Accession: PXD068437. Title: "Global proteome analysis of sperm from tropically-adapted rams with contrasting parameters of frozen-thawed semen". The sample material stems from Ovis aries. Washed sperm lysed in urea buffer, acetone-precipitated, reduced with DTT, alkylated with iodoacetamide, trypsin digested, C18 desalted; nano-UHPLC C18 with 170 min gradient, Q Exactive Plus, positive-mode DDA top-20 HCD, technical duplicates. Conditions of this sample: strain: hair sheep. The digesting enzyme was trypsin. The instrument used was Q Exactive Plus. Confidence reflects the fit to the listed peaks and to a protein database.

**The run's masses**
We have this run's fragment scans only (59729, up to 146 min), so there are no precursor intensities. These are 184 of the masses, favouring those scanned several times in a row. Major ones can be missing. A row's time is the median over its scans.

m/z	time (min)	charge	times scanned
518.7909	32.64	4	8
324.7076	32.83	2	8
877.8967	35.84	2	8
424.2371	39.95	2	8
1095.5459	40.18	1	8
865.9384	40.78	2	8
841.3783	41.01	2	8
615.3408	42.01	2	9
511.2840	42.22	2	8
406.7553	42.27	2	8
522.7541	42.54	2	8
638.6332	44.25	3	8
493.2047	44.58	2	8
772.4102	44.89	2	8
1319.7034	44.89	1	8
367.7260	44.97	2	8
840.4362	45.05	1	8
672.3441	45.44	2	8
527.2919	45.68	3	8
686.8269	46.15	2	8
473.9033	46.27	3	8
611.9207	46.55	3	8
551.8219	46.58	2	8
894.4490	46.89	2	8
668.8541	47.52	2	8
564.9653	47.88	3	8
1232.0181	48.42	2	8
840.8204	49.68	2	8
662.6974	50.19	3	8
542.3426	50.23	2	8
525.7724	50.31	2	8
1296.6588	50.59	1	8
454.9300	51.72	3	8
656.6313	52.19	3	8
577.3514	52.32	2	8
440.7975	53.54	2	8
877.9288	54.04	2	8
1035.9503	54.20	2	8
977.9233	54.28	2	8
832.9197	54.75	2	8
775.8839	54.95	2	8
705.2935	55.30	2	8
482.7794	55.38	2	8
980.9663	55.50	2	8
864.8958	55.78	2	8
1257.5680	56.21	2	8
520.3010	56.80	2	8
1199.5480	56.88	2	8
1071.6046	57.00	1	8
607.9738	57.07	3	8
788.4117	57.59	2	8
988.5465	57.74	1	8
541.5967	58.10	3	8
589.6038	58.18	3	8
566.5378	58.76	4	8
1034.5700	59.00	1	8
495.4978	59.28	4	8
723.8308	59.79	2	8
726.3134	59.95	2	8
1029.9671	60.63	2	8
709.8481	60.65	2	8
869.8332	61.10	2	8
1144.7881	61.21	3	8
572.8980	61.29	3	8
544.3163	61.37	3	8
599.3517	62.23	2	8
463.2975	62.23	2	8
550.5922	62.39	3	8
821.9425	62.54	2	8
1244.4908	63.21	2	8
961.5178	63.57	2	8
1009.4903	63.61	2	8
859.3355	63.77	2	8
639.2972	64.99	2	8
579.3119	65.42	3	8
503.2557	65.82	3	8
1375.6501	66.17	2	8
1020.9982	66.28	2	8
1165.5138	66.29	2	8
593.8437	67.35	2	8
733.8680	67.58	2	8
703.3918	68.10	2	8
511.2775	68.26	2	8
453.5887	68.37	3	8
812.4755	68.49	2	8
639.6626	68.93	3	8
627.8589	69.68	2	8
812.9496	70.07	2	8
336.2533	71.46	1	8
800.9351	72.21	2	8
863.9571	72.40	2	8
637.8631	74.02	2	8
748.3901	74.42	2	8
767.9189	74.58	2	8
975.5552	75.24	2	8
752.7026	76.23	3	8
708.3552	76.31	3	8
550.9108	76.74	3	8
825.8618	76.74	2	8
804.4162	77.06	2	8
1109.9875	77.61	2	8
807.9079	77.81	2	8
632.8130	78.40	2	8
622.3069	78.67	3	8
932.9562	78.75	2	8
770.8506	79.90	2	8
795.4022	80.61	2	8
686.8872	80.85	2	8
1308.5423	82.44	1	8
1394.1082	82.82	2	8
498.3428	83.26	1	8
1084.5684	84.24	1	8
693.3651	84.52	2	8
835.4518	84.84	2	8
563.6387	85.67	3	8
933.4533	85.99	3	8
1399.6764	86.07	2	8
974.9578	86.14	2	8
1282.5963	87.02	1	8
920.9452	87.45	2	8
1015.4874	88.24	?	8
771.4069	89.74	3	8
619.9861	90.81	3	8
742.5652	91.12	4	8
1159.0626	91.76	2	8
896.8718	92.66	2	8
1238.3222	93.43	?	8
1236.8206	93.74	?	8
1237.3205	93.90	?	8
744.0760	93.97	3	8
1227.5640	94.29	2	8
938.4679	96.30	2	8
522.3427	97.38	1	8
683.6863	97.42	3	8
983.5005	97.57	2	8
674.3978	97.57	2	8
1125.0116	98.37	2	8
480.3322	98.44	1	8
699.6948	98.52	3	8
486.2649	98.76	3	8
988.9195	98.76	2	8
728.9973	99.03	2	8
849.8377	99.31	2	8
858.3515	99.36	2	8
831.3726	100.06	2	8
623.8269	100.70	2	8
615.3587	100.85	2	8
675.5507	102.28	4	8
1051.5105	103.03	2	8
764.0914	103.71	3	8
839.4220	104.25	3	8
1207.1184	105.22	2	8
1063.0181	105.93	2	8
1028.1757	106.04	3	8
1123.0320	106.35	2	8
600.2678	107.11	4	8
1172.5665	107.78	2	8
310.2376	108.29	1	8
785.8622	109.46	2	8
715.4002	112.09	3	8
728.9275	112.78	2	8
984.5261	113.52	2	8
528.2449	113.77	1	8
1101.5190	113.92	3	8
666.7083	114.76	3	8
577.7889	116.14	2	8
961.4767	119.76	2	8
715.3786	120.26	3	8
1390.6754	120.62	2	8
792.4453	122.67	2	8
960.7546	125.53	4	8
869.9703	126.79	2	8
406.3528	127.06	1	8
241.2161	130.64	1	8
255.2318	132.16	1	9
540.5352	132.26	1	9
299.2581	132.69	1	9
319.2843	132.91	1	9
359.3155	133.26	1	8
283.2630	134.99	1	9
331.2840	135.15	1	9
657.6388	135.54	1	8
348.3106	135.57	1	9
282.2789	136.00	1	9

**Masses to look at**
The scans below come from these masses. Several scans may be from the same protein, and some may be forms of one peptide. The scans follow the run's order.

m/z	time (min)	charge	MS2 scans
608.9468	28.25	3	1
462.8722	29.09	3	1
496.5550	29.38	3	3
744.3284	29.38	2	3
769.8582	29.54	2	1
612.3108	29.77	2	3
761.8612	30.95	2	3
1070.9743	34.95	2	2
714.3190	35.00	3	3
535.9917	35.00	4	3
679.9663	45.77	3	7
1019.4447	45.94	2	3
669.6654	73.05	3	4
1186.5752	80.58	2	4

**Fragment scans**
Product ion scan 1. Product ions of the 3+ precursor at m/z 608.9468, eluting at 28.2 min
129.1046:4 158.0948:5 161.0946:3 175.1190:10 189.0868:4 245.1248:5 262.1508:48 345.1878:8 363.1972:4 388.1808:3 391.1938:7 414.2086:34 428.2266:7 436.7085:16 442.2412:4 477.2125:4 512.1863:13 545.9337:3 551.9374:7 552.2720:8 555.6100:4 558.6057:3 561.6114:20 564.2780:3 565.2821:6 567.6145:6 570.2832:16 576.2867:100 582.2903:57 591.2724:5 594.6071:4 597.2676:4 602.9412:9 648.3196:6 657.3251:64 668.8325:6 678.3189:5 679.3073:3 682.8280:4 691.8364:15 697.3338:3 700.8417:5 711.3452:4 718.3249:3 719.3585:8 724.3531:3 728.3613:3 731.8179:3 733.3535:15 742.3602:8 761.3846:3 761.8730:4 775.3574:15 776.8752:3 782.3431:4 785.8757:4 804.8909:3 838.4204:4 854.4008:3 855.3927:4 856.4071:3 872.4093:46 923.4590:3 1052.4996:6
Interpreted peaks:
- parent-H3PO4 3+, 576.29
- y12 2+, 657.33
- y2, 262.15
- y8, 872.41
- b4-H3PO4, 414.21
- y8 2+, 436.71
- y7, 775.36
- y13-H3PO4 2+, 691.84
- b14-H3PO4 2+, 733.35
- b4, 512.19
- y1, 175.12
- parent-H2O 3+, 602.94
- b3, 345.19
- y3, 391.19
- b8-H3PO4 2+, 428.23
- y10 2+, 565.28
- b13-H3PO4 2+, 668.83
- y12-H2O 2+, 648.32
- y5, 591.27
- y1-NH3, 158.09
- y2-NH3, 245.12
- b14 2+, 782.34
- b8 2+, 477.21
- b2, 189.09
- internal PSTR, 442.24
- y7 2+, 388.18
- y8-H2O, 854.40
- y13-H2O 2+, 731.82
- b15-H3PO4 2+, 776.88
- a2, 161.09
Candidate peptides:
1) TSRS(ph)PSTRPPSAEESR (0.99)
Protein: 5'-nucleotidase, cytosolic IB (NT5C1B, A0AC11BYX9)

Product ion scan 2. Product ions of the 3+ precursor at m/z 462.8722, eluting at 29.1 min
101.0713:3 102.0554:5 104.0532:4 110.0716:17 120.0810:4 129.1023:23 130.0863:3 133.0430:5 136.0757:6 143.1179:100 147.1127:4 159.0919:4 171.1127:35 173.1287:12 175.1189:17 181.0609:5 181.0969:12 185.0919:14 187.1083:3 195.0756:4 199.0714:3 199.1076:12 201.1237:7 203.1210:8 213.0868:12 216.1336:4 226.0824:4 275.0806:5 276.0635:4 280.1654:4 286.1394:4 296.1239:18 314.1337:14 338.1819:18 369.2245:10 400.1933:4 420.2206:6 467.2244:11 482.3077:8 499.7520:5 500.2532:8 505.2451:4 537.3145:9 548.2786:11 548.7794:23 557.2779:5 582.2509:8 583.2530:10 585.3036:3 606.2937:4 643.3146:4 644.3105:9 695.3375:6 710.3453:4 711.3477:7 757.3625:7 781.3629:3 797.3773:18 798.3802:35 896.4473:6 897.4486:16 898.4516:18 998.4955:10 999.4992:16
Interpreted peaks:
- imm(H), 110.07
- y1, 175.12
- y6, 644.31
- y4, 420.22
- a1, 102.06
- y5, 557.28
- b2-H2O, 226.08
- imm(W), 159.09
Candidate peptides:
1) ENPDTWSHSTGR (0.75)
2) something unlisted (0.25)
Protein: 5'-nucleotidase, cytosolic IB (NT5C1B, A0AC11BYX9), if the peptide is right

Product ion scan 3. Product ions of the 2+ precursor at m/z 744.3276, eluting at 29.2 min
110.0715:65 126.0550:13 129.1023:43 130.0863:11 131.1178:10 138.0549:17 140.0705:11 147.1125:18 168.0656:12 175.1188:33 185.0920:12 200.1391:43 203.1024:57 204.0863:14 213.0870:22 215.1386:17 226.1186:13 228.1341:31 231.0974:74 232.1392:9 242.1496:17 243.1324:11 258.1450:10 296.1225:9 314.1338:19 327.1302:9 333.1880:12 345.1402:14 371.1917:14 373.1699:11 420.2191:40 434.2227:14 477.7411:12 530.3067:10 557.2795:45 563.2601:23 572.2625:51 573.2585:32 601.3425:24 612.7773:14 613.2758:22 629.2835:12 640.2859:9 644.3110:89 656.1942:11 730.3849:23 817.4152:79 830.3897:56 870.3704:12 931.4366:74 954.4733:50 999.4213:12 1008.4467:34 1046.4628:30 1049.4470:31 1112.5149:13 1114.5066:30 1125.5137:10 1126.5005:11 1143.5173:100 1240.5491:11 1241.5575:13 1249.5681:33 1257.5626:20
Interpreted peaks:
- y10, 1143.52
- y6, 644.31
- b2, 231.10
- y8, 931.44
- imm(H), 110.07
- a2, 203.10
- y7, 830.39
- y10 2+, 572.26
- y5, 557.28
- y4, 420.22
- y1, 175.12
- y9, 1046.46
- y10-H2O 2+, 563.26
- b2-H2O, 213.09
- y11, 1257.56
- internal PDT, 314.13
- b3, 345.14
- y3, 333.19
- y11 2+, 629.28
- y10-NH3, 1126.50
- y10-H2O, 1125.51
- b3-H2O, 327.13
- internal PDT-H2O, 296.12
- y2, 232.14
Candidate peptides:
1) TENPDTWSHSTGR (0.99)
Protein: 5'-nucleotidase, cytosolic IB (NT5C1B, A0AC11BYX9)
Looks chimeric with: LEQC(cam)HSEANLQR, 2+, precursor 742.85. Ions: b2 243.13, b3 371.19, y4 530.31, y5 601.34, y6 730.38, y7 817.42, y8 954.47, y9 1114.51

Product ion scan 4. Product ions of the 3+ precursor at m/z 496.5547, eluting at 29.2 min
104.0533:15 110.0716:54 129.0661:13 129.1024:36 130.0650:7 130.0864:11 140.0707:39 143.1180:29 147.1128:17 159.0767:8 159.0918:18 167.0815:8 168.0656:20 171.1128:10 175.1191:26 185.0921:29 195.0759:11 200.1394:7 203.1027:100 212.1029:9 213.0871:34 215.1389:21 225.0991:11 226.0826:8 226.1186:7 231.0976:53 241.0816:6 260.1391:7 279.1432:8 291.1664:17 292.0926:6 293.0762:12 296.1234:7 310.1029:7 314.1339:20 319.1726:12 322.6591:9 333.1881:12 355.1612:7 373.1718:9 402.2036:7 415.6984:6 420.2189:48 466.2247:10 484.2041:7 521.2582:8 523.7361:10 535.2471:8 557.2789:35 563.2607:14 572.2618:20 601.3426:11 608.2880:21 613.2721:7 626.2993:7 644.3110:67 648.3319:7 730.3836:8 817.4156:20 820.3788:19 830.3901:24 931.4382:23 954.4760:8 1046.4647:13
The same neutral mass as scan 3, at another charge and at about the same time. Shared peaks include that scan's y3, y4, y5, y6, y7, y8, y9 and y10 2+.
Interpreted peaks:
- a2, 203.10
- y6, 644.31
- imm(H), 110.07
- b2, 231.10
- y4, 420.22
- y5, 557.28
- b2-H2O, 213.09
- y1, 175.12
- y7, 830.39
- y8, 931.44
- y10 2+, 572.26
- internal PDT, 314.13
- imm(W), 159.09
- y10-H2O 2+, 563.26
- y9, 1046.46
- y3, 333.19
- internal SH, 225.10
- y8 2+, 466.22
- y9 2+, 523.74
- internal NP, 212.10
- y6 2+, 322.66
- internal TG, 159.08
- y5 2+, 279.14
- internal PDT-H2O, 296.12
- y6-H2O, 626.30
- y7 2+, 415.70
Candidate peptides:
1) TENPDTWSHSTGR (0.99)
Protein: 5'-nucleotidase, cytosolic IB (NT5C1B, A0AC11BYX9)
Looks chimeric with: LEQC(cam)HSEANLQR, 3+, precursor 495.57. Ions: y5 601.34, y6 730.38, y7 817.42, y8 954.48

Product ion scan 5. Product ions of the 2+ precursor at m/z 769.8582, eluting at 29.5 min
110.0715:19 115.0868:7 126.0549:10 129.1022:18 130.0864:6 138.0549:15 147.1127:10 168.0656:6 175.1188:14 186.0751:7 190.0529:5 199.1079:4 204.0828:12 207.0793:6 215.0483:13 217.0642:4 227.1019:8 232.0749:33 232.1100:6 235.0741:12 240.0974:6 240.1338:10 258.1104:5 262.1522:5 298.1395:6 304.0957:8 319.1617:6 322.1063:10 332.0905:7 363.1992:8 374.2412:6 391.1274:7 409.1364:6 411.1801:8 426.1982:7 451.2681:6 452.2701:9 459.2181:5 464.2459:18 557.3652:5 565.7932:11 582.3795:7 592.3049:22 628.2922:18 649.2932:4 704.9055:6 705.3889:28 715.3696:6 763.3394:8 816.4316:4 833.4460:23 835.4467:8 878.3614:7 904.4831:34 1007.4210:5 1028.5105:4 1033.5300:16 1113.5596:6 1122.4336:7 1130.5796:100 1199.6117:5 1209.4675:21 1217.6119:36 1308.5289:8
Interpreted peaks:
- y10, 1130.58
- y11, 1217.61
- y8, 904.48
- y6, 705.39
- y7, 833.45
- y5, 592.30
- y4, 464.25
- y9, 1033.53
- y1, 175.12
- internal SM(ox), 235.07
- y10 2+, 565.79
- b3, 322.11
- b3-H2O, 304.10
- internal PE, 227.10
- y3, 363.20
- internal PEAQ, 426.20
- b4-H2O, 391.13
- b4, 409.14
- y10-NH3, 1113.56
- internal SM(ox)-CO, 207.08
- internal PEA, 298.14
- y11-H2O, 1199.61
- y2, 262.15
- b3-CH4SO, 258.11
- internal SM(ox)-H2O, 217.06
- internal PE-CO, 199.11
Candidate peptides:
1) SSM(ox)SPEAQLQTTSR (0.99)
Protein: 5'-nucleotidase, cytosolic IB (NT5C1B, A0AC11BYX9)
Looks chimeric with: AC(cam)VSDEDC(cam)NDNLK, 2+, precursor 770.30. Ions: y1 147.11, b2 232.07, y3 374.24, y6 763.34, y7 878.36, y9 1122.43, y10 1209.47, y11 1308.53

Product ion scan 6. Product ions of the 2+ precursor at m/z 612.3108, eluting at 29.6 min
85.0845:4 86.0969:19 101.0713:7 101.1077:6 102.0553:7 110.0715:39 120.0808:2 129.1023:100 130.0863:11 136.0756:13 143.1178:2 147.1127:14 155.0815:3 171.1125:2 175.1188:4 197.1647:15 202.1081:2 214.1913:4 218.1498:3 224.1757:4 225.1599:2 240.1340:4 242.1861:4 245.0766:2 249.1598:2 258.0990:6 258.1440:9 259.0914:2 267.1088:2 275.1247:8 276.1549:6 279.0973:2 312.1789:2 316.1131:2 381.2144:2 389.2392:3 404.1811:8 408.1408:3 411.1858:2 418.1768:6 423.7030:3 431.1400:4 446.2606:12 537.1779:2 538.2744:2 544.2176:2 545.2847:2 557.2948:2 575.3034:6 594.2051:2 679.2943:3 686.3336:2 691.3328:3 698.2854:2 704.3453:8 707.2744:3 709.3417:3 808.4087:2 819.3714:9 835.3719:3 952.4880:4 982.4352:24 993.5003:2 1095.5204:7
Interpreted peaks:
- y1-H2O, 129.10
- y8, 982.44
- imm(L/I), 86.10
- y1, 147.11
- imm(Y), 136.08
- y4, 446.26
- y1-NH3, 130.09
- y2-H2O, 258.14
- y7, 819.37
- y6, 704.35
- y9, 1095.52
- imm(E), 102.06
- a1, 101.11
- y2, 276.15
- y5, 575.30
- b2, 242.19
- b2-H2O, 224.18
- a2, 214.19
- internal DEEG, 431.14
- y3, 389.24
- internal YDE, 408.14
- b2-NH3, 225.16
- y6-H2O, 686.33
- y5-H2O, 557.29
- internal EEG, 316.11
Candidate peptides:
1) KIYDEEGLEK (0.99)
Protein: 5'-nucleotidase, cytosolic IB (NT5C1B, A0AC11BYX9)

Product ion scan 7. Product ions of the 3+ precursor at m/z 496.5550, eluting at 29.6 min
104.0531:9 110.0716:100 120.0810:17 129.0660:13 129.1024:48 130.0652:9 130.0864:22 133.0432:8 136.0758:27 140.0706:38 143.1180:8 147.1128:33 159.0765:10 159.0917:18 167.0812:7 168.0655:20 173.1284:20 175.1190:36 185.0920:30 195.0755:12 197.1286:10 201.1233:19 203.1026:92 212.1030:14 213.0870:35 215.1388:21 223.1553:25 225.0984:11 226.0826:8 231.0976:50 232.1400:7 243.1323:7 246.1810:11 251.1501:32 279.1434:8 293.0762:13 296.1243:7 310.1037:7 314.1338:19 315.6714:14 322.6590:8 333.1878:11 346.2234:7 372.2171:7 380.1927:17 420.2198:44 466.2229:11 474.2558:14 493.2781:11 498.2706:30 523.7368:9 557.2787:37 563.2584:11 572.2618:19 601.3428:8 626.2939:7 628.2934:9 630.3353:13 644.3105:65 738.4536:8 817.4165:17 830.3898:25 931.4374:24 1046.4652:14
Same precursor as scan 4 and at about the same time. Recurring here: that scan's y6, y6 2+, y7, y8, y8 2+, y9, y9 2+ and y10 2+.
Interpreted peaks:
- imm(H), 110.07
- a2, 203.10
- y6, 644.31
- b2, 231.10
- y4, 420.22
- y5, 557.28
- y1, 175.12
- b2-H2O, 213.09
- y7, 830.39
- y8, 931.44
- y10 2+, 572.26
- internal PDT, 314.13
- imm(W), 159.09
- internal NP, 212.10
- y9, 1046.47
- y3, 333.19
- internal SH, 225.10
- y10-H2O 2+, 563.26
- y8 2+, 466.22
- internal TG, 159.08
- y9 2+, 523.74
- y6 2+, 322.66
- y5 2+, 279.14
- y6-H2O, 626.29
- internal PDT-H2O, 296.12
- y2, 232.14
Candidate peptides:
1) TENPDTWSHSTGR (0.99)
Protein: 5'-nucleotidase, cytosolic IB (NT5C1B, A0AC11BYX9)

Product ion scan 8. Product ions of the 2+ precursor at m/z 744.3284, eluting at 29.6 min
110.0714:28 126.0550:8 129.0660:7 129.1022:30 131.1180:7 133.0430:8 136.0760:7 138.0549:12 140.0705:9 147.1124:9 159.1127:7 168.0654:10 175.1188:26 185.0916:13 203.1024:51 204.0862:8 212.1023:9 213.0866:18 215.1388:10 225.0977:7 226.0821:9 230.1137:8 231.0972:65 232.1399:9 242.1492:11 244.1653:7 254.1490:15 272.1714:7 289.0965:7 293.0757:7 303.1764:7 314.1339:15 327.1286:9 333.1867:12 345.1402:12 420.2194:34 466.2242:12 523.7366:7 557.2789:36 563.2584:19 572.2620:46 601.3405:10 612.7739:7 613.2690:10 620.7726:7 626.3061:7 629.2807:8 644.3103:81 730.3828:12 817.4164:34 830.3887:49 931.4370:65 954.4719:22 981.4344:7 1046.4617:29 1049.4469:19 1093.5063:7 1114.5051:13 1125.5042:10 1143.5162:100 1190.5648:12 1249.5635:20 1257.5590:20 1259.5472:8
The same neutral mass as scan 4, at another charge and at about the same time. The peaks in common include scan 4's y5, y6, y7, y8, y8 2+, y9, y9 2+ and y10 2+.
Interpreted peaks:
- y10, 1143.52
- y6, 644.31
- y8, 931.44
- b2, 231.10
- a2, 203.10
- y7, 830.39
- y10 2+, 572.26
- y5, 557.28
- y4, 420.22
- y9, 1046.46
- imm(H), 110.07
- y1, 175.12
- y11, 1257.56
- y10-H2O 2+, 563.26
- b2-H2O, 213.09
- internal PDT, 314.13
- b3, 345.14
- y8 2+, 466.22
- y3, 333.19
- y10-H2O, 1125.50
- internal NP, 212.10
- b3-H2O, 327.13
- y2, 232.14
- y11 2+, 629.28
- y11-NH3 2+, 620.77
- y6-H2O, 626.31
- internal SH, 225.10
- y9 2+, 523.74
Candidate peptides:
1) TENPDTWSHSTGR (0.99)
Protein: 5'-nucleotidase, cytosolic IB (NT5C1B, A0AC11BYX9)
Looks chimeric with: LEQC(cam)HSEANLQR, 2+, precursor 742.85. Ions: y2 303.18, y5 601.34, y6 730.38, y7 817.42, y8 954.47, y9 1114.51

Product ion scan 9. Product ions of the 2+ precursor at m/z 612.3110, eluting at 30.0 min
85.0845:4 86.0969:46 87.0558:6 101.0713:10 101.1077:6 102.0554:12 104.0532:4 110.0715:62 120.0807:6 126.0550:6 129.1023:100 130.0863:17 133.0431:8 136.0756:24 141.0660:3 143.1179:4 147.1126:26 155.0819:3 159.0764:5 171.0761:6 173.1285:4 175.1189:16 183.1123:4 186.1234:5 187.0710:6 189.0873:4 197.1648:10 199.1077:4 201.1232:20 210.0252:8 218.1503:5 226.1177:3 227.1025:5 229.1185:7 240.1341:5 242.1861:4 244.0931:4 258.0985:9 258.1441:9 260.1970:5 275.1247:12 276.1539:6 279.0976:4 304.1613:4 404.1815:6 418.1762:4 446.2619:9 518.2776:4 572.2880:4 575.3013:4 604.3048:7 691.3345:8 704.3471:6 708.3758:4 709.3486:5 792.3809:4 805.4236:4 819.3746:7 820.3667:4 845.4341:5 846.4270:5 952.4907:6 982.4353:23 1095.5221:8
Same precursor as scan 6 and at about the same time. Shared peaks include scan 6's y1, y2, y4, y5, y6, y7, y8 and y9.
Interpreted peaks:
- y1-H2O, 129.10
- imm(L/I), 86.10
- y1, 147.11
- imm(Y), 136.08
- y8, 982.44
- y1-NH3, 130.09
- imm(E), 102.06
- y4, 446.26
- y2-H2O, 258.14
- y9, 1095.52
- y7, 819.37
- y6, 704.35
- a1, 101.11
- y2, 276.15
- b2, 242.19
- y5, 575.30
Candidate peptides:
1) KIYDEEGLEK (0.99)
Protein: 5'-nucleotidase, cytosolic IB (NT5C1B, A0AC11BYX9)

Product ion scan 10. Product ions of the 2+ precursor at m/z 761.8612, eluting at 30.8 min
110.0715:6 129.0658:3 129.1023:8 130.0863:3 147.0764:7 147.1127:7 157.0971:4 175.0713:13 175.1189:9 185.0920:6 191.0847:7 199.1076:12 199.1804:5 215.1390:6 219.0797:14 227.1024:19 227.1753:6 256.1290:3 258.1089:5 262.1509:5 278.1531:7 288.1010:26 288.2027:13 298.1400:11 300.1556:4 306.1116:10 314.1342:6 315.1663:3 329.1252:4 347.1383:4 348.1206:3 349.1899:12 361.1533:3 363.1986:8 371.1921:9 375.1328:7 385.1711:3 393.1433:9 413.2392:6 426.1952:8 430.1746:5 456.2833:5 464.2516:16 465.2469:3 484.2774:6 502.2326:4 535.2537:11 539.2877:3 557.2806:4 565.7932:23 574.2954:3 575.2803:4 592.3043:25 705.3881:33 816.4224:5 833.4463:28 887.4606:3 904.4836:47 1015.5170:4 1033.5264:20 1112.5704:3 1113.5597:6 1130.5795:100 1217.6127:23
Against scan 5, this peptide measures about 15.99 Da lighter. Recurring here: scan 5's y5, y6, y7, y8, y9, y10, y10 2+ and y11. Moved by the same mass: that scan's b3 to 306.11, b4 to 393.14.
Interpreted peaks:
- y10, 1130.58
- y8, 904.48
- y6, 705.39
- y7, 833.45
- b3-H2O, 288.10
- y5, 592.30
- y11, 1217.61
- y10 2+, 565.79
- y9, 1033.53
- internal PE, 227.10
- internal SM, 219.08
- b2, 175.07
- internal PE-CO, 199.11
- internal PEA, 298.14
- b3, 306.11
- y1, 175.12
- b4, 393.14
- y3, 363.20
- internal PEAQ, 426.20
- b4-H2O, 375.13
- a2, 147.08
- internal SM-CO, 191.08
- internal SPE, 314.13
- y10-NH3, 1113.56
- internal SP, 185.09
- y2, 262.15
- y7-NH3, 816.42
- internal SP-CO, 157.10
- y5-NH3, 575.28
- y10-NH3 2+, 557.28
- y9-H2O, 1015.52
- y10-H2O, 1112.57
- y8-NH3, 887.46
- internal SPEA, 385.17
- y5-H2O, 574.30
Candidate peptides:
1) SSMSPEAQLQTTSR (0.99)
Protein: 5'-nucleotidase, cytosolic IB (NT5C1B, A0AC11BYX9)

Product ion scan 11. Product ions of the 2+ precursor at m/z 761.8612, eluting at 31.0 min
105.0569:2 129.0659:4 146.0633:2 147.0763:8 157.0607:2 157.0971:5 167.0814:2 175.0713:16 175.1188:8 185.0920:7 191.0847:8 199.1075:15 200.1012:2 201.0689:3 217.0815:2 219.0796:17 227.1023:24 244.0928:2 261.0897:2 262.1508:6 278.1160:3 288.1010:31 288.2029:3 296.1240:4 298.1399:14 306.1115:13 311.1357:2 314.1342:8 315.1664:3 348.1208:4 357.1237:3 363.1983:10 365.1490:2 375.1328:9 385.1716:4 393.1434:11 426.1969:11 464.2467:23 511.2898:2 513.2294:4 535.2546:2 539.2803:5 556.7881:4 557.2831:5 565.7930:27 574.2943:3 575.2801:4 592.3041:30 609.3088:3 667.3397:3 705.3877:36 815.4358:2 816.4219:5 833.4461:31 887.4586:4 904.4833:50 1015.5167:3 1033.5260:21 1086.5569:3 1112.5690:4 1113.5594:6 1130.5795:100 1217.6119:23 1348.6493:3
The same precursor as scan 10 and at about the same time. Shared peaks include that scan's y5, y6, y7, y8, y9, y10, y10 2+ and y11.
Interpreted peaks:
- y10, 1130.58
- y8, 904.48
- y6, 705.39
- y7, 833.45
- b3-H2O, 288.10
- y5, 592.30
- y10 2+, 565.79
- internal PE, 227.10
- y11, 1217.61
- y4, 464.25
- y9, 1033.53
- internal SM, 219.08
- b2, 175.07
- internal PE-CO, 199.11
- internal PEA, 298.14
- b3, 306.11
- internal PEAQ, 426.20
- b4, 393.14
- y3, 363.20
- b4-H2O, 375.13
- a2, 147.08
- internal SM-CO, 191.08
- y1, 175.12
- internal SPE, 314.13
- internal SP, 185.09
- y2, 262.15
- y10-NH3, 1113.56
- y7-NH3, 816.42
- y10-NH3 2+, 557.28
- internal PEAQL, 539.28
- internal SP-CO, 157.10
- internal SPE-H2O, 296.12
- y5-NH3, 575.28
- internal SPEA, 385.17
- y8-NH3, 887.46
- y10-H2O, 1112.57
- y10-H2O 2+, 556.79
- y11 2+, 609.31
- a3, 278.12
- y9-H2O, 1015.52
- internal SM-H2O, 201.07
- y5-H2O, 574.29
- internal PEAQLQ, 667.34
- y12, 1348.65
- a4, 365.15
- b2-H2O, 157.06
- y7-H2O, 815.44
- internal AQ, 200.10
- internal SP-H2O, 167.08
Candidate peptides:
1) SSMSPEAQLQTTSR (0.99)
Protein: 5'-nucleotidase, cytosolic IB (NT5C1B, A0AC11BYX9)

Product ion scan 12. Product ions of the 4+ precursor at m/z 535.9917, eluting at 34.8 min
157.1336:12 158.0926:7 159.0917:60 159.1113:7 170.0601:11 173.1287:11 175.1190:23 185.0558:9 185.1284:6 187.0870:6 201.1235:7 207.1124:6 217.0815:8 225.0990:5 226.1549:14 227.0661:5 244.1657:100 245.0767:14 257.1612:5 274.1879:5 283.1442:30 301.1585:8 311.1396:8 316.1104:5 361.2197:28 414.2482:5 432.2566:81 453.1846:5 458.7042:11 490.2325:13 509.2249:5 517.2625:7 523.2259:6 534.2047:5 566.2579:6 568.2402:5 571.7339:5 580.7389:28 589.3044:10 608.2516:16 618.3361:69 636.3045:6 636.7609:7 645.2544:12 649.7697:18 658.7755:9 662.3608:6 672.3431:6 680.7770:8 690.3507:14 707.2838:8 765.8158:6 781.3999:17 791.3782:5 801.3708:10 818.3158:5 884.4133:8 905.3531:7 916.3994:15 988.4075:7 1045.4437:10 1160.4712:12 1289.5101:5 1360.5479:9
Interpreted peaks:
- y4, 432.26
- y5, 618.34
- imm(W), 159.09
- y3, 361.22
- b9 2+, 580.74
- y1, 175.12
- y6, 781.40
- b7, 916.40
- internal ED, 245.08
- b9, 1160.47
- b10 2+, 645.25
- b7 2+, 458.70
- b6, 801.37
- b8, 1045.44
- b11, 1360.55
- y5-NH3 2+, 301.16
- b11 2+, 680.78
- internal ED-CO, 217.08
- y1-NH3, 158.09
- b8 2+, 523.23
- y2-NH3, 257.16
- internal ED-H2O, 227.07
- y2, 274.19
- b9-H2O 2+, 571.73
- b3, 414.25
- b10, 1289.51
Candidate peptides:
1) KREEEEDEDEAYWASVR (0.99)
Protein: 5'-nucleotidase, cytosolic IB (NT5C1B, A0AC11BYX9)

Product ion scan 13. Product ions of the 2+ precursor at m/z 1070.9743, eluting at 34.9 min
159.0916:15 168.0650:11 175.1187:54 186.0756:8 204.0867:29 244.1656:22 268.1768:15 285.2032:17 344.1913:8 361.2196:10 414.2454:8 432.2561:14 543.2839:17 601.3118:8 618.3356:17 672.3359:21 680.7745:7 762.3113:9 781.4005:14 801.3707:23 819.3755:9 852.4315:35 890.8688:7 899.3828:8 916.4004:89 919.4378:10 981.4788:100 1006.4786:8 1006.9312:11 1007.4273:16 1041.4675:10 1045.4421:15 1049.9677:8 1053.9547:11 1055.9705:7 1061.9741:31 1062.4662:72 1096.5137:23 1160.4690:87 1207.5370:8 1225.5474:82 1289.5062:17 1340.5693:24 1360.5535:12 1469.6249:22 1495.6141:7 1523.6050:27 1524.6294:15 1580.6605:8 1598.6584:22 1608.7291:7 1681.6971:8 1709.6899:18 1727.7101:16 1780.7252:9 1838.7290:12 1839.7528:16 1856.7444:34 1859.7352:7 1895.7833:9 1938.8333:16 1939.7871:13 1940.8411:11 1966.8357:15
The same neutral mass as scan 12, in a different charge state and at about the same time. Shared peaks include scan 12's b10, b11, b11 2+, y1, y3, y4, y5 and y6.
Interpreted peaks:
- y8, 981.48
- b7, 916.40
- b9, 1160.47
- y10, 1225.55
- parent-NH3 2+, 1062.47
- y1, 175.12
- y7, 852.43
- y15, 1856.74
- parent-H2O 2+, 1061.97
- b12, 1523.61
- y11, 1340.57
- y9, 1096.51
- b6, 801.37
- y12, 1469.62
- y13, 1598.66
- b5, 672.34
- b13, 1709.69
- y5, 618.34
- b10, 1289.51
- b4, 543.28
- b2, 285.20
- a16, 1938.83
- y14, 1727.71
- y16 2+ 13C, 1007.43
- b2-NH3, 268.18
- b8, 1045.44
- b16, 1966.84
- imm(W), 159.09
- y6, 781.40
- y4, 432.26
- y15-H2O, 1838.73
- b11, 1360.55
- y16 2+, 1006.93
- y3, 361.22
- b14, 1780.73
- b12 2+, 762.31
- y13-H2O, 1580.66
- y5-NH3, 601.31
- a13, 1681.70
- y3-NH3, 344.19
- b3, 414.25
- y10-H2O, 1207.54
- b7-NH3, 899.38
- b14 2+, 890.87
- b11 2+, 680.77
- a12, 1495.61
Candidate peptides:
1) KREEEEDEDEAYWASVR (0.99)
Protein: 5'-nucleotidase, cytosolic IB (NT5C1B, A0AC11BYX9)

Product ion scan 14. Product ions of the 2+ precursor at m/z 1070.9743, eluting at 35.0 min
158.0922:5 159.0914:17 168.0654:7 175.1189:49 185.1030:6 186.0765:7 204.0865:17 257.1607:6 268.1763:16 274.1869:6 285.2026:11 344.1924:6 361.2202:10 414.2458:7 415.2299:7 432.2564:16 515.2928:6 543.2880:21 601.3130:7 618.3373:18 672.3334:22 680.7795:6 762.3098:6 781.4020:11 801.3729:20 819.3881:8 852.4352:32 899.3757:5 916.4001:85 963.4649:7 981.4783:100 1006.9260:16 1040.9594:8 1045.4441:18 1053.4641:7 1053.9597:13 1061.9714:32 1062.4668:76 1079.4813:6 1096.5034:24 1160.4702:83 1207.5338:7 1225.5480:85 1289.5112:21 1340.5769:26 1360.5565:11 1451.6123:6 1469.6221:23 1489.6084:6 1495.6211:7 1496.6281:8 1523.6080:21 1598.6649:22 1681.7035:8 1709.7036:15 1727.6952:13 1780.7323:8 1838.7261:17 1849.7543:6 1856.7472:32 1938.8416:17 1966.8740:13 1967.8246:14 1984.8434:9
The same precursor as scan 13 and at about the same time. Shared peaks include scan 13's y9, y10, y11, y12, y13, y14, y15 and y16 2+.
Interpreted peaks:
- y8, 981.48
- b7, 916.40
- y10, 1225.55
- b9, 1160.47
- parent-NH3 2+, 1062.47
- y1, 175.12
- y7, 852.44
- parent-H2O 2+, 1061.97
- y15, 1856.75
- y11, 1340.58
- y9, 1096.50
- y12, 1469.62
- b5, 672.33
- y13, 1598.66
- b10, 1289.51
- b12, 1523.61
- b4, 543.29
- b6, 801.37
- y5, 618.34
- b8, 1045.44
- imm(W), 159.09
- y15-H2O, 1838.73
- b2-NH3, 268.18
- y4, 432.26
- y16 2+, 1006.93
- b13, 1709.70
- y14, 1727.70
- b11, 1360.56
- b2, 285.20
- y6, 781.40
- y3, 361.22
- a13, 1681.70
- b14, 1780.73
- a12 13C, 1496.63
- y4-NH3, 415.23
- y10-H2O, 1207.53
- y5-NH3, 601.31
- a12, 1495.62
- b3, 414.25
- y8-H2O, 963.46
- y9-NH3, 1079.48
- b11 2+, 680.78
- b12 2+, 762.31
- y2, 274.19
- y3-NH3, 344.19
- y2-NH3, 257.16
- y12-H2O, 1451.61
- b15-H2O, 1849.75
- a4, 515.29
- y1-NH3, 158.09
- b7-NH3, 899.38
Candidate peptides:
1) KREEEEDEDEAYWASVR (0.99)
Protein: 5'-nucleotidase, cytosolic IB (NT5C1B, A0AC11BYX9)

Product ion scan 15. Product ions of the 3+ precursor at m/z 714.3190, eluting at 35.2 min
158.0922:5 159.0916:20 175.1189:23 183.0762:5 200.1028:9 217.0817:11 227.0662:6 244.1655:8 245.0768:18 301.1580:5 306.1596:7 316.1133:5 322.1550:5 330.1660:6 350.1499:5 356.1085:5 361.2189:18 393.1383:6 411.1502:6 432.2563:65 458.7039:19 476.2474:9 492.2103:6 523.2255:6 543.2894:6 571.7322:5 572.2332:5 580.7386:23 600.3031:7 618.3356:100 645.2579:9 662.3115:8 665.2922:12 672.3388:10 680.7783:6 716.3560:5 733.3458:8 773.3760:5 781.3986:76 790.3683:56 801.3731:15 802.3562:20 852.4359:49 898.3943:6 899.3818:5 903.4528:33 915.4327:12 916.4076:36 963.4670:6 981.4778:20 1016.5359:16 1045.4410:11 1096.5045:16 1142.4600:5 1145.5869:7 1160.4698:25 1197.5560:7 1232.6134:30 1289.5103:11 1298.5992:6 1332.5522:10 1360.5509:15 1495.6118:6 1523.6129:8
Same neutral mass as scan 13, at another charge and at about the same time. The peaks in common include scan 13's y1, y3, y4, y5, y6, y7, y8 and y9.
Interpreted peaks:
- y5, 618.34
- y6, 781.40
- y4, 432.26
- y7, 852.44
- b7, 916.41
- b9, 1160.47
- y1, 175.12
- b9 2+, 580.74
- imm(W), 159.09
- y8, 981.48
- b7 2+, 458.70
- internal ED, 245.08
- y3, 361.22
- y9, 1096.50
- b11, 1360.55
- b6, 801.37
- b8, 1045.44
- internal ED-CO, 217.08
- b10, 1289.51
- a11, 1332.55
- b10 2+, 645.26
- b12, 1523.61
- internal ED-H2O, 227.07
- y8-H2O, 963.47
- b11 2+, 680.78
- b8 2+, 523.23
- b7-H2O, 898.39
- b4, 543.29
- a12, 1495.61
- internal DEA, 316.11
- b7-NH3, 899.38
- y5-NH3 2+, 301.16
- y1-NH3, 158.09
- b9-H2O 2+ 13C, 572.23
- b9-H2O, 1142.46
- a6, 773.38
- b9-H2O 2+, 571.73
- internal YW-CO, 322.16
- internal YW, 350.15
Candidate peptides:
1) KREEEEDEDEAYWASVR (0.99)
Protein: 5'-nucleotidase, cytosolic IB (NT5C1B, A0AC11BYX9)

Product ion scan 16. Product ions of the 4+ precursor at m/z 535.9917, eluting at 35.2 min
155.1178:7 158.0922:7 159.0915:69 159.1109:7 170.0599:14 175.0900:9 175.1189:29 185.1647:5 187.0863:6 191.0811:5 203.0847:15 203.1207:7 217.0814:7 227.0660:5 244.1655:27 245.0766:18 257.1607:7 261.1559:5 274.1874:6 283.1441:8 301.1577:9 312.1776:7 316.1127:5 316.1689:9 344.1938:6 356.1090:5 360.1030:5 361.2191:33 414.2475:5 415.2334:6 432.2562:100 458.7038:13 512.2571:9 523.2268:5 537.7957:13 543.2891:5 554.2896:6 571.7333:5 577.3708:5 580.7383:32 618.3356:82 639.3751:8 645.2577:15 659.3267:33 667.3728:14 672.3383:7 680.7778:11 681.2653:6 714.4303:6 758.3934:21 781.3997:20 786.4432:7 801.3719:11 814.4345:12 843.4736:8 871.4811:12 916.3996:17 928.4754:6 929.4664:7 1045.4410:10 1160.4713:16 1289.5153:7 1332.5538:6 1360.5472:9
The same precursor as scan 12 and at about the same time. Recurring here: scan 12's b11, b11 2+, y1, y2, y3, y4, y5 and y6.
Interpreted peaks:
- y4, 432.26
- y5, 618.34
- imm(W), 159.09
- y3, 361.22
- b9 2+, 580.74
- y1, 175.12
- y6, 781.40
- internal ED, 245.08
- b7, 916.40
- b9, 1160.47
- b10 2+, 645.26
- b7 2+, 458.70
- b6, 801.37
- b11 2+, 680.78
- b8, 1045.44
- b11, 1360.55
- y5-NH3 2+, 301.16
- internal ED-CO, 217.08
- b10, 1289.52
- y1-NH3, 158.09
- y2-NH3, 257.16
- a11, 1332.55
- y2, 274.19
- y4-NH3, 415.23
- y3-NH3, 344.19
- b3, 414.25
- b8 2+, 523.23
- b4, 543.29
- internal ED-H2O, 227.07
- b9-H2O 2+, 571.73
- internal DEA, 316.11
- internal DED, 360.10
Candidate peptides:
1) KREEEEDEDEAYWASVR (0.99)
Protein: 5'-nucleotidase, cytosolic IB (NT5C1B, A0AC11BYX9)

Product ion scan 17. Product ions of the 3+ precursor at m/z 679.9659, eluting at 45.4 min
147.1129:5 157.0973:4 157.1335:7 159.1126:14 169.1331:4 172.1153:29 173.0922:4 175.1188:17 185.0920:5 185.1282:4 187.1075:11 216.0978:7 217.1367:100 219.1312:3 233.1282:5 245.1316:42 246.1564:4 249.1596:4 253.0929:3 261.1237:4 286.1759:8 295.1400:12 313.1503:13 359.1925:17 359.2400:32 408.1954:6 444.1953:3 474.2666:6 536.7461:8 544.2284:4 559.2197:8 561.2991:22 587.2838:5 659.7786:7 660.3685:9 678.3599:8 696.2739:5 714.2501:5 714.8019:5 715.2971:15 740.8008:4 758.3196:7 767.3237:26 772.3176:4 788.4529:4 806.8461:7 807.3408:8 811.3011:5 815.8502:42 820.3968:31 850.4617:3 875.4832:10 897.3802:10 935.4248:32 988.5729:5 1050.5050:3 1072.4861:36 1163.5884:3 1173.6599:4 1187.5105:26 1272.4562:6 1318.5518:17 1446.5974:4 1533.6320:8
Interpreted peaks:
- a2, 217.14
- b2, 245.13
- y14 2+, 815.85
- y9, 1072.49
- y3, 359.24
- y8, 935.42
- y7, 820.40
- y13 2+, 767.32
- y10, 1187.51
- y5, 561.30
- y1, 175.12
- y11, 1318.55
- y12-NH3 2+, 715.30
- internal VS-CO, 159.11
- internal PSQ, 313.15
- internal PSQ-H2O, 295.14
- internal VS, 187.11
- y15 2+, 897.38
- y6, 660.37
- y13, 1533.63
- internal PSQMD, 559.22
- y14-NH3 2+, 807.34
- y9 2+, 536.75
- internal SQ, 216.10
- y14-H2O 2+, 806.85
- y11 2+, 659.78
- y13-H2O 2+, 758.32
- internal LA-CO, 157.13
- b3, 408.20
- y4, 474.27
- internal PS, 185.09
- internal YP-CO, 233.13
- y12-H2O 2+, 714.80
- internal PSQMDH, 696.27
- internal LA, 185.13
- internal PS-CO, 157.10
- y2, 246.16
- internal YP, 261.12
- y12, 1446.60
- internal DH, 253.09
Candidate peptides:
1) MLYPSQMDHDC(cam)VSDLAR (0.99)
Protein: 5'-nucleotidase, cytosolic IB (NT5C1B, A0AC11BYX9)

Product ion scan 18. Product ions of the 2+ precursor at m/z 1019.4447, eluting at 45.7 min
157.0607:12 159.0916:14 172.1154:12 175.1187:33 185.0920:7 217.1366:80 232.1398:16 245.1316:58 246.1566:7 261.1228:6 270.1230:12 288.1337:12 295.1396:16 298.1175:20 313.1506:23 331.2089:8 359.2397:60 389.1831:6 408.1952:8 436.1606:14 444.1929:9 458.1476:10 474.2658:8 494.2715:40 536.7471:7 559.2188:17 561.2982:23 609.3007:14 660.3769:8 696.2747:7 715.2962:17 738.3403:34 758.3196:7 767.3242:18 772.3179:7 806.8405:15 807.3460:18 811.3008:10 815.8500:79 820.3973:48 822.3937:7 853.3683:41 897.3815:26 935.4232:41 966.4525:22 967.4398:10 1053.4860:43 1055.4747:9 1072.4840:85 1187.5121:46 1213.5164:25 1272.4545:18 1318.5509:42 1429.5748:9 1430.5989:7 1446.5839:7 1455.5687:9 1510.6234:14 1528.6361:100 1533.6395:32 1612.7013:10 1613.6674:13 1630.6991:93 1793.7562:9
The same neutral mass as scan 17, at another charge and at about the same time. Shared peaks include scan 17's y9, y9 2+, y10, y11, y13, y13 2+, y14 2+ and y15 2+.
Interpreted peaks:
- y14, 1630.70
- y9, 1072.48
- a2, 217.14
- y14 2+, 815.85
- y3, 359.24
- b2, 245.13
- y7, 820.40
- y10, 1187.51
- y11, 1318.55
- y8, 935.42
- y1, 175.12
- y13, 1533.64
- y15 2+, 897.38
- internal PSQ, 313.15
- y5, 561.30
- y14-H2O 2+ 13C, 807.35
- y13 2+, 767.32
- internal PSQMD, 559.22
- y12-NH3 2+, 715.30
- internal PSQ-H2O, 295.14
- y14-H2O 2+, 806.84
- y14-NH3, 1613.67
- internal PSQM, 444.19
- y15, 1793.76
- y12-NH3, 1429.57
- y4, 474.27
- b3, 408.20
- internal PSQMDH, 696.27
- y2, 246.16
- y9 2+, 536.75
- y13-H2O 2+, 758.32
- internal PS, 185.09
- internal YP, 261.12
Candidate peptides:
1) MLYPSQMDHDC(cam)VSDLAR (0.99)
Protein: 5'-nucleotidase, cytosolic IB (NT5C1B, A0AC11BYX9)

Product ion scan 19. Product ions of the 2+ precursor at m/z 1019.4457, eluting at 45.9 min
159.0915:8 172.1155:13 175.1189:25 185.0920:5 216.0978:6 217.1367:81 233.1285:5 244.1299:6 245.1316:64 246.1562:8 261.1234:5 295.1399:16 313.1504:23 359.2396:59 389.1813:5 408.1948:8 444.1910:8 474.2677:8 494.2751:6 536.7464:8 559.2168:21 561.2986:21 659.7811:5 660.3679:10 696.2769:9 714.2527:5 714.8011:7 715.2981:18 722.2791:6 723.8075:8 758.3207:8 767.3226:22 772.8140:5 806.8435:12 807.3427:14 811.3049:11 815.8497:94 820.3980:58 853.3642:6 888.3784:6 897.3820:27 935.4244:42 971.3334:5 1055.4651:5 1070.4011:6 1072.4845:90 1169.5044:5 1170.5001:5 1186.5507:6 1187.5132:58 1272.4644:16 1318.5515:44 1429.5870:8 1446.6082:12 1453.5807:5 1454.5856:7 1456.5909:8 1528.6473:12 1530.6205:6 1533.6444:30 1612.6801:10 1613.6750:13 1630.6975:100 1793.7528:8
Same neutral mass as scan 17, in a different charge state. The peaks in common include scan 17's y10, y11, y11 2+, y12, y13, y13 2+, y14 2+ and y15 2+.
Interpreted peaks:
- y14, 1630.70
- y14 2+, 815.85
- y9, 1072.48
- a2, 217.14
- b2, 245.13
- y3, 359.24
- y10, 1187.51
- y7, 820.40
- y11, 1318.55
- y8, 935.42
- y13, 1533.64
- y15 2+, 897.38
- y1, 175.12
- internal PSQ, 313.15
- y13 2+, 767.32
- internal PSQMD, 559.22
- y5, 561.30
- y12-NH3 2+, 715.30
- internal PSQ-H2O, 295.14
- y14-NH3 2+, 807.34
- y14-NH3, 1613.68
- y12, 1446.61
- y14-H2O 2+, 806.84
- y14-H2O, 1612.68
- y6, 660.37
- internal PSQMDH, 696.28
- b3, 408.19
- internal PSQM, 444.19
- y12 2+, 723.81
- y15, 1793.75
- y12-NH3, 1429.59
- y2, 246.16
- y9 2+, 536.75
- y13-H2O 2+, 758.32
- y4, 474.27
- y12-H2O 2+, 714.80
- internal SQ, 216.10
- y15-H2O 2+, 888.38
- internal YP-CO, 233.13
- y10-H2O 13C, 1170.50
- internal PS, 185.09
- internal YP, 261.12
- y11 2+, 659.78
- y9-NH3, 1055.47
- y10-H2O, 1169.50
Candidate peptides:
1) MLYPSQMDHDC(cam)VSDLAR (0.99)
Protein: 5'-nucleotidase, cytosolic IB (NT5C1B, A0AC11BYX9)

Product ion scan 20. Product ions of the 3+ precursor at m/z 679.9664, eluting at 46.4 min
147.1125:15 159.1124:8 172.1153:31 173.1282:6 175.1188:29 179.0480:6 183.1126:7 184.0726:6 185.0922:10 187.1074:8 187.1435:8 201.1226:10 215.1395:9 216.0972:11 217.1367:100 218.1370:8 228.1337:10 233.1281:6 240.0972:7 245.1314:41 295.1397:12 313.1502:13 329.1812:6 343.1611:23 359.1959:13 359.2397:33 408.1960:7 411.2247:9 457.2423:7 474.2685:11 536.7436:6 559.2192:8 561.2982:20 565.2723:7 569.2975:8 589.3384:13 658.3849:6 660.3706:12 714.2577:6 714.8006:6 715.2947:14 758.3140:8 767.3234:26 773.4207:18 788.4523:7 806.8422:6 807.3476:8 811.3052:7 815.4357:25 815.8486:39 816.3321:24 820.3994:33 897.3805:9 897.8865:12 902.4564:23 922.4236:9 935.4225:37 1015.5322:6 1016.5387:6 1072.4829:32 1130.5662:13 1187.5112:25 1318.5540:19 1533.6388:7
The same neutral mass as scan 19, at another charge and at about the same time. The peaks in common include scan 19's y9, y9 2+, y10, y11, y13, y13 2+, y14 2+ and y15 2+.
Interpreted peaks:
- a2, 217.14
- b2, 245.13
- y14 2+, 815.85
- y8, 935.42
- y3, 359.24
- y7, 820.40
- y9, 1072.48
- y1, 175.12
- y13 2+, 767.32
- y10, 1187.51
- y5, 561.30
- y11, 1318.55
- y12-NH3 2+, 715.29
- internal PSQ, 313.15
- y15 2+ 13C, 897.89
- internal PSQ-H2O, 295.14
- y6, 660.37
- internal SQ, 216.10
- y4, 474.27
- internal PS, 185.09
- y15 2+, 897.38
- internal VS-CO, 159.11
- internal VS, 187.11
- internal PSQMD, 559.22
- y14-H2O 2+ 13C, 807.35
- y13-H2O 2+, 758.31
- y13, 1533.64
- y4-NH3, 457.24
- b3, 408.20
- y9 2+, 536.74
- y14-H2O 2+, 806.84
- y12-H2O 2+, 714.80
Candidate peptides:
1) MLYPSQMDHDC(cam)VSDLAR (0.99)
Protein: 5'-nucleotidase, cytosolic IB (NT5C1B, A0AC11BYX9)
Looks chimeric with: LNDLEDALQQAK, 2+, precursor 679.35. Ions: y1 147.11, b2 228.13, b3 343.16, y6 658.38, y8 902.46, y10 1130.57

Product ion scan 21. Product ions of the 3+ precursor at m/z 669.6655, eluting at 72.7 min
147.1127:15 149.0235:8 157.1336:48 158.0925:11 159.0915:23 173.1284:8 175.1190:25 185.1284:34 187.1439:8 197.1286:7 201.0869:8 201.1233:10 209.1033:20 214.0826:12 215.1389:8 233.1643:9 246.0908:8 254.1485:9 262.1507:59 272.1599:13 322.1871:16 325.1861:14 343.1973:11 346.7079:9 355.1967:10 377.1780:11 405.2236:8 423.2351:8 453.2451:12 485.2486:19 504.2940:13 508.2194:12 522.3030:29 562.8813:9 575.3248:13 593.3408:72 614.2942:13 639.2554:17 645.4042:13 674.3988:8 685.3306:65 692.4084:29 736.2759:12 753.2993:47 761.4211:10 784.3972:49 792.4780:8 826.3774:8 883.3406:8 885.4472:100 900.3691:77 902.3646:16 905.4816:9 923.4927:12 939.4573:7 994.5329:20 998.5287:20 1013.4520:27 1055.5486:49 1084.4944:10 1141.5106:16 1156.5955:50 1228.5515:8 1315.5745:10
Interpreted peaks:
- y7, 900.37
- b6, 593.34
- y2, 262.15
- internal AI-CO, 157.13
- y6, 753.30
- internal AI, 185.13
- b5, 522.30
- b7, 692.41
- y8, 1013.45
- y1, 175.12
- b11, 994.53
- b2, 209.10
- y5, 639.26
- b3, 322.19
- y10, 1141.51
- b6-H2O, 575.32
- b5-H2O, 504.29
- internal TVA, 272.16
- y6-NH3, 736.28
- b10-H2O 2+, 453.25
- b10, 923.49
- y4, 508.22
- y1-NH3, 158.09
- y3, 377.18
- y12, 1315.57
- internal TV, 201.12
- y9, 1084.49
- b10-H2O, 905.48
- internal TVA-H2O, 254.15
- b7 2+, 346.71
- b4-H2O, 405.22
- internal IT-CO, 187.14
- internal IT, 215.14
- y7-NH3, 883.34
- b7-H2O, 674.40
- y11, 1228.55
- internal NM, 246.09
- b4, 423.24
- internal TV-CO, 173.13
- internal IT-H2O, 197.13
Candidate peptides:
1) HAITVAVSSGALFNMMDSR (0.99)
Protein: 5'-nucleotidase, cytosolic IB (NT5C1B, A0AC11BYX9)

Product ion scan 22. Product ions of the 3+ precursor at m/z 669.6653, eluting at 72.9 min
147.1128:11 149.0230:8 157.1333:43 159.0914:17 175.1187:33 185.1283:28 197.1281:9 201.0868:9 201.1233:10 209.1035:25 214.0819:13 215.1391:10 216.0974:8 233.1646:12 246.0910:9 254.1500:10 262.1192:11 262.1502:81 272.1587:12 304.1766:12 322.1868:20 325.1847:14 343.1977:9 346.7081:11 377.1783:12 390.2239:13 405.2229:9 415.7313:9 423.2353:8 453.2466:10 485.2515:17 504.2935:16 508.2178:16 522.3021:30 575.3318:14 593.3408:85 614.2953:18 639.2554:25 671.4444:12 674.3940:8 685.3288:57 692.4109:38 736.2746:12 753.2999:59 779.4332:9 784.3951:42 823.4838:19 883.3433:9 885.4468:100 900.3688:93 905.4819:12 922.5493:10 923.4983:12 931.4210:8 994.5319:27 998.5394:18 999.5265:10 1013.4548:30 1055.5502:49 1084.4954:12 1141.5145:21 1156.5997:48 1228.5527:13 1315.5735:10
The same precursor as scan 21 and at about the same time. Recurring here: that scan's y5, y6, y7, y8, y9, y10, y11 and y12.
Interpreted peaks:
- y7, 900.37
- b6, 593.34
- y2, 262.15
- y6, 753.30
- internal AI-CO, 157.13
- b7, 692.41
- y1, 175.12
- y8, 1013.45
- b5, 522.30
- internal AI, 185.13
- b11, 994.53
- y5, 639.26
- b2, 209.10
- y10, 1141.51
- b3, 322.19
- y4, 508.22
- b5-H2O, 504.29
- b6-H2O, 575.33
- y11, 1228.55
- b8 2+, 390.22
- y6-NH3, 736.27
- internal TVA, 272.16
- y9, 1084.50
- b3-H2O, 304.18
- b10, 923.50
- y3, 377.18
- b10-H2O, 905.48
- internal FN, 262.12
- b7 2+, 346.71
- b10-H2O 2+, 453.25
- internal TV, 201.12
- internal TVA-H2O, 254.15
- y12, 1315.57
- internal IT, 215.14
- internal IT-H2O, 197.13
- internal NM, 246.09
- b4-H2O, 405.22
- y7-NH3, 883.34
- b8, 779.43
- b7-H2O, 674.39
- internal SGA, 216.10
- b4, 423.24
Candidate peptides:
1) HAITVAVSSGALFNMMDSR (0.99)
Protein: 5'-nucleotidase, cytosolic IB (NT5C1B, A0AC11BYX9)

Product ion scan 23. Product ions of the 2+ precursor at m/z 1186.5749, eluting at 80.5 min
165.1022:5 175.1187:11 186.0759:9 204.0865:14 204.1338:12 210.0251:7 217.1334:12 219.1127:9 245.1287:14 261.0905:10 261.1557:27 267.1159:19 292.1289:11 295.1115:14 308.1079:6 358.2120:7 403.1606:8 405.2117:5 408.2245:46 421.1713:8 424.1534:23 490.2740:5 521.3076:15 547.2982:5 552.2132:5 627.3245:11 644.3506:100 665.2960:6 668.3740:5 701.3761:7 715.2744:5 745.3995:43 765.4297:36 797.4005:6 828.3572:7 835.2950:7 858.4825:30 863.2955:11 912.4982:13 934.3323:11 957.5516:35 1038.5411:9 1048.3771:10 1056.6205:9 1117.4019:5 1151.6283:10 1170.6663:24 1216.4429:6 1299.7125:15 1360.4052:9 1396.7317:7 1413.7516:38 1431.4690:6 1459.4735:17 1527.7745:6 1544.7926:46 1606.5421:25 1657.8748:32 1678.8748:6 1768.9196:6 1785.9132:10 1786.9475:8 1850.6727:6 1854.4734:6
Interpreted peaks:
- y6, 644.35
- y14, 1544.79
- y7, 745.40
- y13, 1413.75
- y9, 957.55
- y15, 1657.87
- y8, 858.48
- y11, 1170.67
- b3, 424.15
- a2, 267.12
- y12, 1299.71
- b2, 295.11
- y6-NH3, 627.32
- y1, 175.12
- internal YQ, 292.13
- internal ME, 261.09
- y10, 1056.62
- internal AF, 219.11
- internal EYQ-H2O, 403.16
- internal EYQ, 421.17
- y13-NH3, 1396.73
- b6, 828.36
- y14-NH3, 1527.77
- y16-NH3, 1768.92
- internal YQL, 405.21
- y4, 490.27
- y5, 547.30
- b5, 715.27
- internal MEYQ, 552.21
Candidate peptides:
1) YMEYQLMNENVVLTPGPAFR (0.99)
Protein: 5'-nucleotidase, cytosolic IB (NT5C1B, A0AC11BYX9)

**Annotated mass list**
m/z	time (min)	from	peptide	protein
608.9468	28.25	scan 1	TSRS(ph)PSTRPPSAEESR	NT5C1B
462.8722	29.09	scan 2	ENPDTWSHSTGR (uncertain)	NT5C1B, if the peptide is right
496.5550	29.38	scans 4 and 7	TENPDTWSHSTGR	NT5C1B
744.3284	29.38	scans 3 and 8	TENPDTWSHSTGR	NT5C1B
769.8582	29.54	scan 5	SSM(ox)SPEAQLQTTSR	NT5C1B
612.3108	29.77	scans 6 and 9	KIYDEEGLEK	NT5C1B
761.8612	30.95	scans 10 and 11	SSMSPEAQLQTTSR	NT5C1B
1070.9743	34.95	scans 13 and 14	KREEEEDEDEAYWASVR	NT5C1B
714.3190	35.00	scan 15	KREEEEDEDEAYWASVR	NT5C1B
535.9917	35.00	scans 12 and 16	KREEEEDEDEAYWASVR	NT5C1B
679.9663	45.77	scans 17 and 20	MLYPSQMDHDC(cam)VSDLAR	NT5C1B
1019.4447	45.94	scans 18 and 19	MLYPSQMDHDC(cam)VSDLAR	NT5C1B
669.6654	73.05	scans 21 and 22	HAITVAVSSGALFNMMDSR	NT5C1B
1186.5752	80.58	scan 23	YMEYQLMNENVVLTPGPAFR	NT5C1B

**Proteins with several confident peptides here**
- Scans 1, 3, 4, 5, 6, 7, 8, 9, 10, 11, 12, 13, 14, 15, 16, 17, 18, 19, 20, 21, 22 and 23: 8 peptides of 5'-nucleotidase, cytosolic IB (NT5C1B, A0AC11BYX9). These scans cover residues 126-141, 190-203, 208-220, 261-294 and 313-361 of its 617 residues. Scan 2 may belong here too.